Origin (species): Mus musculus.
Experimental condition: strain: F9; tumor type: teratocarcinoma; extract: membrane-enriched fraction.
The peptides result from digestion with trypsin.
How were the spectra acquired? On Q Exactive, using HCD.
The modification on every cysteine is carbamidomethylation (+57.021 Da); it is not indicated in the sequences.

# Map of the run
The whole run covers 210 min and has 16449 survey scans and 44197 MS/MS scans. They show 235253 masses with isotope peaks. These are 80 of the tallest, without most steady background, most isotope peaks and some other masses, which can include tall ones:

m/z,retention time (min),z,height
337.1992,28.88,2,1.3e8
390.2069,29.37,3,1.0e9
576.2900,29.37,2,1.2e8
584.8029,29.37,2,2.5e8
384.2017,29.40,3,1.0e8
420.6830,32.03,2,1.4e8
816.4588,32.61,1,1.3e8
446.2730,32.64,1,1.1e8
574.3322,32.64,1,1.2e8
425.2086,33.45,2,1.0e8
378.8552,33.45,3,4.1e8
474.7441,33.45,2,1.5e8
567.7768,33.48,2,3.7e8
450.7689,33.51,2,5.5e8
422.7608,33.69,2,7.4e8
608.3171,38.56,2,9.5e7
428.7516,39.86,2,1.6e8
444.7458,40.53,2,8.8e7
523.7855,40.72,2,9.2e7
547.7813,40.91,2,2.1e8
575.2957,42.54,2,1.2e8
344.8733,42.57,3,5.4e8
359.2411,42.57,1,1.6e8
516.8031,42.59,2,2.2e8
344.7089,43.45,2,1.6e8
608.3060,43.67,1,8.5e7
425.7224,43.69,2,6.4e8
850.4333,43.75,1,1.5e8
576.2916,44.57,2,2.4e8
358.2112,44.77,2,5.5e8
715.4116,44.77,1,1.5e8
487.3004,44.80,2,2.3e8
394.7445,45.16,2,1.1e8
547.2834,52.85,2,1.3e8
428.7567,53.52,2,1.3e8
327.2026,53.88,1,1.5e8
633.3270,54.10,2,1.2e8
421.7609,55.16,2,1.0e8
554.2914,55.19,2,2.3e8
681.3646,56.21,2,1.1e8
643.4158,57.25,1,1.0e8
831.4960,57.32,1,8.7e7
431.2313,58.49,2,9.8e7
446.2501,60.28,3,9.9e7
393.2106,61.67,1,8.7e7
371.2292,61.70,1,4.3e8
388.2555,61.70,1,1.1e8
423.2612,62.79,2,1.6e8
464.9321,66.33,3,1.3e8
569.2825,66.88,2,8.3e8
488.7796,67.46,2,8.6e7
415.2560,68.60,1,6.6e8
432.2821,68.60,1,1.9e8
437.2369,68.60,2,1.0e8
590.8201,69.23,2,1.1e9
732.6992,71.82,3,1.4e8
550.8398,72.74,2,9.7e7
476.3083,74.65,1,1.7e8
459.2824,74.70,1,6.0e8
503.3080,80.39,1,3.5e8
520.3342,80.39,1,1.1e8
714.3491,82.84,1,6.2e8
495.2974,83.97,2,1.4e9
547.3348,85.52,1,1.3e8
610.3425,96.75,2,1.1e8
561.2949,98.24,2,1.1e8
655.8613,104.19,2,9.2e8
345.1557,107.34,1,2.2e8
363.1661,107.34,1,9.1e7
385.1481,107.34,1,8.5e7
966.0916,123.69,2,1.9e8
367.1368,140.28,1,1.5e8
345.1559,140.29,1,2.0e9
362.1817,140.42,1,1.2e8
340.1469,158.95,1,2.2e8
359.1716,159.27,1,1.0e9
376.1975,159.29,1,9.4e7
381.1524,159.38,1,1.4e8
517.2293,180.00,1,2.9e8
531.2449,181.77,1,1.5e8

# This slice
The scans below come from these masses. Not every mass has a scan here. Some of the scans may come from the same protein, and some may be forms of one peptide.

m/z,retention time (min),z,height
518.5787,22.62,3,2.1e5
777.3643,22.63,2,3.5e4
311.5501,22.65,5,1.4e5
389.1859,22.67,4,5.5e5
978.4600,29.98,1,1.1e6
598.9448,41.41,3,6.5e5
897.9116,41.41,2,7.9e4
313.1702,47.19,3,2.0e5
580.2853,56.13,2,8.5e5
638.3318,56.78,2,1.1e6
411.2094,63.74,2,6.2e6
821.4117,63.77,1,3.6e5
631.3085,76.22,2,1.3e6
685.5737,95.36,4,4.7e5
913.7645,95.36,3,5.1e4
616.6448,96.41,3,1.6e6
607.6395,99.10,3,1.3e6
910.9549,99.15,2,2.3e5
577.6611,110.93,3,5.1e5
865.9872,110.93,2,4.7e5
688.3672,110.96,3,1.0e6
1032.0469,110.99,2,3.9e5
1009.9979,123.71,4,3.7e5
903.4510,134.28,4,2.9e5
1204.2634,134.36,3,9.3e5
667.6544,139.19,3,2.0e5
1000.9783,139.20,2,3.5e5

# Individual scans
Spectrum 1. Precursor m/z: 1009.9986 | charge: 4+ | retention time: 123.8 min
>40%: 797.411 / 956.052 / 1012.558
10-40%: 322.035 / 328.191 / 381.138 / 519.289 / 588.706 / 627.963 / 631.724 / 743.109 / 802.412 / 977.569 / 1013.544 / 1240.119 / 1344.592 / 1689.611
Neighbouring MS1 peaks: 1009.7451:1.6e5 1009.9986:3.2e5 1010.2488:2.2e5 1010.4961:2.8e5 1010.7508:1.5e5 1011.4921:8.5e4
Proposed sequence: HQPSGPWEQPAEPAFIQTALPCPPCQVPIPVECLGK via the M+1 peak, probability 60%; else another sequence or form, probability 40%
Peak identities:
797.411: y14++
802.412: y7
1012.558: y9
1344.592: b12

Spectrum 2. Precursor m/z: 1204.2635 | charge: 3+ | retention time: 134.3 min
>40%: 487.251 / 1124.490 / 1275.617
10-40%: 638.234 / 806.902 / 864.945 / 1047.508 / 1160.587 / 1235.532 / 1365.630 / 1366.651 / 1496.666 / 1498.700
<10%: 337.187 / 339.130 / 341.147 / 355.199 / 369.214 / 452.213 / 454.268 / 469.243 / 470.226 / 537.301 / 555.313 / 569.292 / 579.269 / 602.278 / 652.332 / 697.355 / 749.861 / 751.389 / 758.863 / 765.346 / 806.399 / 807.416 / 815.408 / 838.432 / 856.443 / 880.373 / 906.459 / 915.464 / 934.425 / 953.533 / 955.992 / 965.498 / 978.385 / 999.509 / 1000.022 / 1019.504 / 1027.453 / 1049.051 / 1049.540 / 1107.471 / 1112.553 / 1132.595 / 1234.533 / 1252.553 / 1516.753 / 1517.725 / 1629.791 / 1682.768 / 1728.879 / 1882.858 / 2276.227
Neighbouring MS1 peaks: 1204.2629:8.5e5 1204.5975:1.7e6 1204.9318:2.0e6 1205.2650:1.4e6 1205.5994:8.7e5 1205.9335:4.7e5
Proposed sequence: YCVRPNSGIIDPGSIVTVSVMLQPFDYDPNEK, probability 99%
Peak identities:
341.147: internal-PNE
355.199: internal-PGSI
454.268: internal-PGSIV
469.243: y4-H2O
470.226: y4-NH3
487.251: y4
555.313: internal-PGSIVT
579.269: b4
602.278: y5
749.861: b14-H2O++
758.863: b14++
765.346: y6
806.399: b15-H2O++
806.902: b15-NH3++
815.408: b15++
856.443: b16-NH3++
864.945: b16++
880.373: y7
906.459: b17-H2O++
915.464: b17++
934.425: b8
955.992: b18-H2O++
999.509: b19-H2O++
1019.504: a9
1027.453: y8
1047.508: b9
1049.051: b20-H2O++
1049.540: b20-NH3++
1107.471: y9-NH3
1124.490: y9
1132.595: a10
1160.587: b10
1234.533: y10-H2O
1235.532: y10-NH3
1252.553: y10
1275.617: b11
1365.630: y11
1496.666: y12
1498.700: b14-H2O
1516.753: y28++
1629.791: b15
1682.768: y14
1728.879: b16
1882.858: y16

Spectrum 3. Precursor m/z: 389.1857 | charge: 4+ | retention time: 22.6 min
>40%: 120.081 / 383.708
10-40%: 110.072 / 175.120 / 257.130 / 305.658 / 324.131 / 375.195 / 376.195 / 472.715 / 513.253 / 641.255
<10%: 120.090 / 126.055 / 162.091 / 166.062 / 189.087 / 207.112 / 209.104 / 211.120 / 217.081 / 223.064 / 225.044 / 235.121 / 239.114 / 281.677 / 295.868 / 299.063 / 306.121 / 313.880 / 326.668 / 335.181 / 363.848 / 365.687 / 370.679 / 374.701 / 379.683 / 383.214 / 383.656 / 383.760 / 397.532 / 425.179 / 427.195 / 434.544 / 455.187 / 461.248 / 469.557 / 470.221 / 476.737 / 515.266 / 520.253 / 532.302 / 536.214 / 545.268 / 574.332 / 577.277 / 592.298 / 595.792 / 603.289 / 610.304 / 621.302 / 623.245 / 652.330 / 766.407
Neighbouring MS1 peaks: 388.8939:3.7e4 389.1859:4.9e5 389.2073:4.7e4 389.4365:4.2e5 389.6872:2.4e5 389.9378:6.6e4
Proposed sequence: FSETHADPHNSRR, probability 99%
Peak identities:
110.072: H immonium
120.081: F immonium
175.120: y1
189.087: internal-SE-CO
207.112: a2
209.104: internal-HA
211.120: internal-TH-CO
217.081: internal-SE
235.121: internal-PH
239.114: internal-TH
324.131: internal-HAD
326.668: y5-NH3++
335.181: y5++
363.848: y9+++
374.701: y6-H2O++
375.195: y6-NH3++
383.708: y6++
397.532: y10+++
425.179: internal-THAD
455.187: internal-SETH
469.557: y12+++
476.737: y8++
515.266: y4-NH3
532.302: y4
545.268: y9++
592.298: internal-PHNSR
595.792: y10++
652.330: y5-NH3
766.407: y6

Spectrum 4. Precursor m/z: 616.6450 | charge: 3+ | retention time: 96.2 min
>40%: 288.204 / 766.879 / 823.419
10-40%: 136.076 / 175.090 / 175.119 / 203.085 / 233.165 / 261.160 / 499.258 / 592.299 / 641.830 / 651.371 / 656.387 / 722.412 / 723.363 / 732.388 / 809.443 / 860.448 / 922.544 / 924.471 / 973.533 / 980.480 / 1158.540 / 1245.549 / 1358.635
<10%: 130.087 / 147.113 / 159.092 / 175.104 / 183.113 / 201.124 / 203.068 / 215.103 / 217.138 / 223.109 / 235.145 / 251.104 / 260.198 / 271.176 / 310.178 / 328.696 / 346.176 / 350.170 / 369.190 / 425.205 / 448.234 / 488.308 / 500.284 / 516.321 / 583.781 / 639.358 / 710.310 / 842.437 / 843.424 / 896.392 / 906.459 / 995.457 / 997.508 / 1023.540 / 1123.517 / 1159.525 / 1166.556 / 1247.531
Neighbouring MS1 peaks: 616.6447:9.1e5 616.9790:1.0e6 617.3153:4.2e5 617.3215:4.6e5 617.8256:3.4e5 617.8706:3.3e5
Proposed sequence: AMLSYVWPEDRPDLR, probability 99%
Peak identities:
136.076: Y immonium
159.092: W immonium
175.090: a2
175.119: y1
183.113: internal-LS-H2O
201.124: internal-LS
203.085: b2
223.109: internal-SY-CO
251.104: internal-SY
271.176: y2-NH3
288.204: y2
328.696: y5++
350.170: internal-SYV
369.190: internal-DRP
499.258: y8++
500.284: y4
583.781: y9-NH3++
592.299: y9++
639.358: y5-NH3
641.830: y10++
656.387: y5
710.310: internal-PEDRPD
723.363: y11++
766.879: y12++
823.419: y13++
980.480: y8-NH3
997.508: y8
1166.556: y9-NH3

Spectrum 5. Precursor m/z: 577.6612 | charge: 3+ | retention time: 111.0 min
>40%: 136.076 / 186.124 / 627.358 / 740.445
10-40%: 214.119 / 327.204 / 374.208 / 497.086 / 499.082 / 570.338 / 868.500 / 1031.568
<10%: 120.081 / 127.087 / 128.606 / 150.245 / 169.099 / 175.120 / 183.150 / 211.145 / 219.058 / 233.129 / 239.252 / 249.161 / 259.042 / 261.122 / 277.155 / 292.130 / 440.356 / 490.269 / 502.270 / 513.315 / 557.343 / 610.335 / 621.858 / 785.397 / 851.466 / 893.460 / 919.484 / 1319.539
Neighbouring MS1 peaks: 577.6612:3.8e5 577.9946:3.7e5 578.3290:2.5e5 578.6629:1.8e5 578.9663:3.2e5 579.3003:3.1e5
Proposed sequence: NVLYPLYQLGGPQLR, probability 99%
Peak identities:
136.076: Y immonium
175.120: y1
183.150: internal-PL-CO
186.124: a2
211.145: internal-PL
214.119: b2
277.155: y5-NH3++
292.130: internal-YQ
327.204: b3
374.208: internal-LYP
490.269: b4
502.270: internal-PLYQ
513.315: y4
570.338: y5
610.335: y6-NH3
627.358: y6
740.445: y7
868.500: y8
1031.568: y9

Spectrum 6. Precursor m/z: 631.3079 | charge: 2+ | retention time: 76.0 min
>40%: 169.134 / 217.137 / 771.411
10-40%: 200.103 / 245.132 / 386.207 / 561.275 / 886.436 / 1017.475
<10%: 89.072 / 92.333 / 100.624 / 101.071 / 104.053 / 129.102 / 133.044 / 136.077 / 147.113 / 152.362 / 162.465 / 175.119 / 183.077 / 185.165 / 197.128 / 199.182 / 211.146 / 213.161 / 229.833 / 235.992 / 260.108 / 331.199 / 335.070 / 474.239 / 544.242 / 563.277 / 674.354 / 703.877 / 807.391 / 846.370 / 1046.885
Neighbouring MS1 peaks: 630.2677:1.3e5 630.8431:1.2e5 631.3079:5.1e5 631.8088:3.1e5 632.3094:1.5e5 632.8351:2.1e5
Proposed sequence: LMMDPLSGQNR, probability 99%
Peak identities:
101.071: Q immonium
104.053: M immonium
175.119: y1
211.146: internal-PL
217.137: a2
245.132: b2
386.207: y7++
474.239: y4
544.242: y5-NH3
561.275: y5
674.354: y6
771.411: y7
886.436: y8
1017.475: y9

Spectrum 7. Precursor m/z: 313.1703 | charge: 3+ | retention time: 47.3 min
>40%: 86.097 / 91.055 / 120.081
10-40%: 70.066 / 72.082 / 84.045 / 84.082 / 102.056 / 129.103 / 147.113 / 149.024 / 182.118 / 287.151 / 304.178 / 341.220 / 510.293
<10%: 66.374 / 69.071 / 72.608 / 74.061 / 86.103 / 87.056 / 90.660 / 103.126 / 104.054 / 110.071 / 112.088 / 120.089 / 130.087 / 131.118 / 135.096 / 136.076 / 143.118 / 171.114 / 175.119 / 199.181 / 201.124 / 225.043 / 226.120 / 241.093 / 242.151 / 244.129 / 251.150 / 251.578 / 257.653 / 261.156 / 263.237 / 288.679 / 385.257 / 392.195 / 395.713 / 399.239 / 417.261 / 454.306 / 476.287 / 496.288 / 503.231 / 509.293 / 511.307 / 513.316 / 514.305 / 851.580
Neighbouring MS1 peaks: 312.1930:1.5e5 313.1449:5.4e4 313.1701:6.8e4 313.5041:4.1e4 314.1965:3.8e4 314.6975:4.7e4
Proposed sequence: FRIEMNK, probability 99%
Peak identities:
74.061: y1++
84.045: E-H2O immonium
84.082: K-NH3 immonium
86.097: L/I immonium
87.056: N immonium
102.056: E immonium
104.054: M immonium
112.088: R-NH3 immonium
120.081: F immonium
129.103: y1-H2O
130.087: y1-NH3
147.113: y1
244.129: y2-NH3
261.156: y2
287.151: b2-NH3
304.178: b2
392.195: y3
395.713: y6++
417.261: b3
503.231: y4-H2O

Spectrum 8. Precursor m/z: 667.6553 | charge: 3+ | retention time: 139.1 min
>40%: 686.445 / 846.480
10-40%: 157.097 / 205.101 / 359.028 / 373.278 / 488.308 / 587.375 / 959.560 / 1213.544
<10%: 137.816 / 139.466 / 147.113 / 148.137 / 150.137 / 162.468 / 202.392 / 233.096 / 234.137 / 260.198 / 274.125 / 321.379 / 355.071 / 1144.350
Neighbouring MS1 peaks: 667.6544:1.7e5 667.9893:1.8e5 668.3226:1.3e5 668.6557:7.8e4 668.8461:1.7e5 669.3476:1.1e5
Proposed sequence: TMMFSEDEALCVVDLLK, probability 99%
Peak identities:
147.113: y1
205.101: a2
233.096: b2
260.198: y2
373.278: y3
488.308: y4
587.375: y5
686.445: y6
846.480: y7
959.560: y8

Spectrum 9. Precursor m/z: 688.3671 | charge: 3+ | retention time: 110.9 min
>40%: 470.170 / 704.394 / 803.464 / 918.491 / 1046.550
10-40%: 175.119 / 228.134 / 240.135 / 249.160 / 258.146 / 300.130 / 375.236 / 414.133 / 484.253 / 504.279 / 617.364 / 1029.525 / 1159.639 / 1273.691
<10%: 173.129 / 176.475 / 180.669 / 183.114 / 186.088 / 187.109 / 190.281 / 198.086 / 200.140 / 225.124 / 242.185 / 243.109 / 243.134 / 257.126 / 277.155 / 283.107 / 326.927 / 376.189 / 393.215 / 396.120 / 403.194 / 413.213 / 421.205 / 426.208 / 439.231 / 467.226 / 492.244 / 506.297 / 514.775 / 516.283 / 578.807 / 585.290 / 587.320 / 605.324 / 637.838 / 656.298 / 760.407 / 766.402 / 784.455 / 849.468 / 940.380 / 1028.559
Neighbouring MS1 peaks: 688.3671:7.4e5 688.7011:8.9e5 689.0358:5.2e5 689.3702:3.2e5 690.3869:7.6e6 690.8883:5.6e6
Proposed sequence: GSIYLAGQNLQDVSLESLR, probability 99%
Peak identities:
175.119: y1
186.088: internal-GQ
187.109: internal-VS
200.140: internal-NL-CO
225.124: internal-LE-H2O
228.134: internal-NL
240.135: b3-H2O
243.109: internal-QN
243.134: internal-LE
249.160: internal-IY-CO
257.126: internal-AGQ
258.146: b3
277.155: internal-IY
300.130: internal-GQN
375.236: y3
393.215: a4
413.213: internal-GQNL
421.205: b4
484.253: internal-QNLQ
504.279: y4
514.775: y9-H2O++
516.283: b5-H2O
587.320: b6-H2O
617.364: y5
704.394: y6
803.464: y7
918.491: y8
1029.525: y9-NH3
1046.550: y9
1159.639: y10

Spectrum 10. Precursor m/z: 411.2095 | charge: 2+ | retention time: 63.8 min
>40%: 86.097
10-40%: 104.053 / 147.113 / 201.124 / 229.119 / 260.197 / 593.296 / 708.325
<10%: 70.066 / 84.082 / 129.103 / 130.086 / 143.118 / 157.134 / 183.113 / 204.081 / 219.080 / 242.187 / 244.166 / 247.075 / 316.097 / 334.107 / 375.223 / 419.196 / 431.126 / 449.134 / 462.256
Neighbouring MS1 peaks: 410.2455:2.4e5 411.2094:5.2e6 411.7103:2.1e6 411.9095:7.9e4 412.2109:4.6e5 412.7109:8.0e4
Proposed sequence: LDMSDLK, probability 99%
Peak identities:
84.082: K-NH3 immonium
86.097: L/I immonium
104.053: M immonium
129.103: y1-H2O
130.086: y1-NH3
147.113: y1
201.124: a2
219.080: internal-MS
229.119: b2
242.187: y2-H2O
247.075: internal-DM
260.197: y2
316.097: internal-DMS-H2O
334.107: internal-DMS
375.223: y3
449.134: internal-DMSD
462.256: y4
593.296: y5
708.325: y6

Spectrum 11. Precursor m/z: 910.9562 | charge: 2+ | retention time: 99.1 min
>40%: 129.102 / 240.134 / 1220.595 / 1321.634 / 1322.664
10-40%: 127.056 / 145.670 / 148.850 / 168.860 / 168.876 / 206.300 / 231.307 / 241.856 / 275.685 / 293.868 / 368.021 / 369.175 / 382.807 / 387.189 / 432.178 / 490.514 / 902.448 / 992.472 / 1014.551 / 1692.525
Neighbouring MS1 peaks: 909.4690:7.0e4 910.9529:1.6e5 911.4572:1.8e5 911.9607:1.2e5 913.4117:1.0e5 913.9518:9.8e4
Proposed sequence: EKEITDLCNELESLK, probability 90%
Peak identities:
129.102: y1-H2O
240.134: b2-H2O
369.175: b3-H2O
387.189: b3
902.448: prec-NH3++
992.472: y8
1220.595: y10
1321.634: y11

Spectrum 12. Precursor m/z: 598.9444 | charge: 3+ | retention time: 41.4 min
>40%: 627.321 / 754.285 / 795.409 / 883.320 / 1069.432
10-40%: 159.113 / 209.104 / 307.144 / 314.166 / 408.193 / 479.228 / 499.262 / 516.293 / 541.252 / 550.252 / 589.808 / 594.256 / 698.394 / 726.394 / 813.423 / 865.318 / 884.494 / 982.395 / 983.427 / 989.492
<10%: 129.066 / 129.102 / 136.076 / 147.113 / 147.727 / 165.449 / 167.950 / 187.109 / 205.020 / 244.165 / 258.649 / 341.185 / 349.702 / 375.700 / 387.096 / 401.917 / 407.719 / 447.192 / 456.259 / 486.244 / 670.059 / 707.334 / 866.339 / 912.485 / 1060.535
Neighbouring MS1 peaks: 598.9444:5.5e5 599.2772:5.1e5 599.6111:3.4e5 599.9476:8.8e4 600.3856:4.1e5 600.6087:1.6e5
Proposed sequence: VRENQVSVECDATCK, probability 99%
Peak identities:
129.102: y1-H2O
147.113: y1
159.113: internal-VS-CO
187.109: internal-VS
307.144: y2
314.166: b5++
408.193: y3
479.228: y4
499.262: b4
594.256: y5
627.321: b5
698.394: a6
726.394: b6
754.285: y6
795.409: b7-H2O
813.423: b7
865.318: y7-H2O
883.320: y7
884.494: a8
912.485: b8
982.395: y8
1069.432: y9

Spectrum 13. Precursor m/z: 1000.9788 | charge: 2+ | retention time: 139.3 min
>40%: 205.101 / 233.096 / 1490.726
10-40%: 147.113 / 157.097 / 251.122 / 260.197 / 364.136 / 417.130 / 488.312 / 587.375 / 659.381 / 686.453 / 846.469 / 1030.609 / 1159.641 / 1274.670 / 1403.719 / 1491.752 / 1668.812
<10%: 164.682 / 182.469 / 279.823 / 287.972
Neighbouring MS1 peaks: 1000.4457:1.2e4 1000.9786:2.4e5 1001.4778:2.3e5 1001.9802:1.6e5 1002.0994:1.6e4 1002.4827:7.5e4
Same neutral mass as scan 8, in a different charge state and at about the same time. Recurring here: scan 8's b2, y1, y2, y4, y5, y6 and y7.
Proposed sequence: TMMFSEDEALCVVDLLK, probability 99%
Peak identities:
147.113: y1
205.101: a2
233.096: b2
260.197: y2
364.136: b3
488.312: y4
587.375: y5
686.453: y6
846.469: y7
1030.609: y9
1159.641: y10
1274.670: y11
1403.719: y12
1490.726: y13

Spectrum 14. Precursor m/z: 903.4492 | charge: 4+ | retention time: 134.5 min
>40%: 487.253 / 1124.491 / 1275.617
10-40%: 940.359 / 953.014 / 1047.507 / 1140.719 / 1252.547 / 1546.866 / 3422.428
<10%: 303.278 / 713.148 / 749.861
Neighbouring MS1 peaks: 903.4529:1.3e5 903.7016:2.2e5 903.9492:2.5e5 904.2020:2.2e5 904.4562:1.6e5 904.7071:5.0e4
The same neutral mass as scan 2, at another charge and at about the same time. Recurring here: scan 2's b9, b11, y4, y9 and y10.
Proposed sequence: YCVRPNSGIIDPGSIVTVSVMLQPFDYDPNEK, probability 60%; else another sequence or form, probability 40%
Peak identities:
487.253: y4
749.861: b14-H2O++
1047.507: b9
1124.491: y9
1252.547: y10
1275.617: b11

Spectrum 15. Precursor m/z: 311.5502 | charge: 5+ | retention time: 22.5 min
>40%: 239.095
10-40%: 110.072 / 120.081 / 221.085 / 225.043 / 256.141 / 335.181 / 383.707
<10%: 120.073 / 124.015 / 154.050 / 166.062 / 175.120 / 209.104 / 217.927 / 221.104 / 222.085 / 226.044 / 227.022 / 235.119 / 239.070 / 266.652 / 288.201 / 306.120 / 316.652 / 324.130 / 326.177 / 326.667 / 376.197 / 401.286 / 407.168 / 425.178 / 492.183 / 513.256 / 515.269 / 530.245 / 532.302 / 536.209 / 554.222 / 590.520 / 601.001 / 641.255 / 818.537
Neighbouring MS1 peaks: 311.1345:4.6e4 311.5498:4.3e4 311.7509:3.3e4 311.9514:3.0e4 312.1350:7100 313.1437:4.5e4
Same neutral mass as scan 3, in a different charge state and at about the same time. Recurring here: that scan's y1, y5++ and y6++.
Proposed sequence: FSETHADPHNSRR, probability 90%
Peak identities:
110.072: H immonium
120.081: F immonium
175.120: y1
256.141: y6+++
266.652: y4++
324.130: internal-HAD
326.177: y5-H2O++
326.667: y5-NH3++
335.181: y5++
383.707: y6++
425.178: internal-THAD
515.269: y4-NH3

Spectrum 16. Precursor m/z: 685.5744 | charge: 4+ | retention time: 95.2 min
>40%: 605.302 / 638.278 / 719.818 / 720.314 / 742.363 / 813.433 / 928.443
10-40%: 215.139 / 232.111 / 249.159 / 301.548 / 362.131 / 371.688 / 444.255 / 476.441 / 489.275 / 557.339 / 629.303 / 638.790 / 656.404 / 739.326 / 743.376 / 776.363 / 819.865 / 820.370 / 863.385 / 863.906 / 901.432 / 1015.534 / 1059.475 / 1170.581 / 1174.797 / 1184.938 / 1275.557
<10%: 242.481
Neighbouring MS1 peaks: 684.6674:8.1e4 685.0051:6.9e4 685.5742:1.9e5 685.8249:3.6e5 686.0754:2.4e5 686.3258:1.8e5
Proposed sequence: GTHYGLLANSSSIYSEMWHTQSNR, probability 90%
Peak identities:
371.688: y6++
605.302: y5
629.303: b6
638.278: y10++
719.818: y11++
720.314: y11++ M+1
742.363: y6
776.363: b15++
813.433: b8
819.865: y13++
820.370: y13++ M+1
863.385: y14++
928.443: y7
1059.475: y8
1275.557: y10

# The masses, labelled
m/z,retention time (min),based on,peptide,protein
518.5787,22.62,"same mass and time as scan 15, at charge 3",FSETHADPHNSRR,Scd2 (or a close relative)
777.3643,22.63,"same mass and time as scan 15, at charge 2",FSETHADPHNSRR,Scd2 (or a close relative)
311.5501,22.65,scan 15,FSETHADPHNSRR,Scd2 (or a close relative)
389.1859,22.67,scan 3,FSETHADPHNSRR,Scd2 (or a close relative)
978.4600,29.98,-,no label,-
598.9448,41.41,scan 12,VRENQVSVECDATCK,Nfxl1
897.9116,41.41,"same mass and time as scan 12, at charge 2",VRENQVSVECDATCK,Nfxl1
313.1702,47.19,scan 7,FRIEMNK,Abcb7
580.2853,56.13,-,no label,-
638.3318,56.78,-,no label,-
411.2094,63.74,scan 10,LDMSDLK,Scd2 (or a close relative)
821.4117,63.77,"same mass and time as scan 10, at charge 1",LDMSDLK,Scd2 (or a close relative)
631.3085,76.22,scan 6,LMMDPLSGQNR,Hnrnpr
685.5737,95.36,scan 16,GTHYGLLANSSSIYSEMWHTQSNR,Abcb7
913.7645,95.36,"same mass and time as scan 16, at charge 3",GTHYGLLANSSSIYSEMWHTQSNR,Abcb7
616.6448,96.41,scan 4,AMLSYVWPEDRPDLR,Abcb7
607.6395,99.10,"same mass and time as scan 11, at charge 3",EKEITDLCNELESLK,Ktn1
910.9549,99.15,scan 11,EKEITDLCNELESLK,Ktn1
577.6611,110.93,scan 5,NVLYPLYQLGGPQLR,Mrpl23
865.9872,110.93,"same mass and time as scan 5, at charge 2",NVLYPLYQLGGPQLR,Mrpl23
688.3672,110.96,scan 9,GSIYLAGQNLQDVSLESLR,Abcb7
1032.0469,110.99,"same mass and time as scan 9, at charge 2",GSIYLAGQNLQDVSLESLR,Abcb7
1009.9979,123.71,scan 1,HQPSGPWEQPAEPAFIQTALPCPPCQVPIPVECLGK via the M+1 peak (uncertain),"Nfxl1, if the peptide is right"
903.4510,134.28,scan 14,YCVRPNSGIIDPGSIVTVSVMLQPFDYDPNEK (uncertain),"Vapa, if the peptide is right"
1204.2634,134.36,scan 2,YCVRPNSGIIDPGSIVTVSVMLQPFDYDPNEK,Vapa
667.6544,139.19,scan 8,TMMFSEDEALCVVDLLK,Ktn1
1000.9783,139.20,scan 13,TMMFSEDEALCVVDLLK,Ktn1

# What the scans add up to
- Scans 3, 10 and 15: 2 peptides of Stearoyl-CoA desaturase 2 (Scd2, P13011). These scans cover residues 162-174 and 199-205 of its 358 residues. Each could also come from a close relative.
- Scans 4, 7, 9 and 16: 4 peptides of Iron-sulfur clusters transporter ABCB7, mitochondrial (Abcb7, Q61102). These scans cover residues 123-137, 318-324, 527-545 and 688-711 of its 752 residues.
- Scans 8, 11 and 13: 2 peptides of Kinectin (Ktn1, Q61595). These scans cover residues 296-312 and 981-995 of its 1327 residues.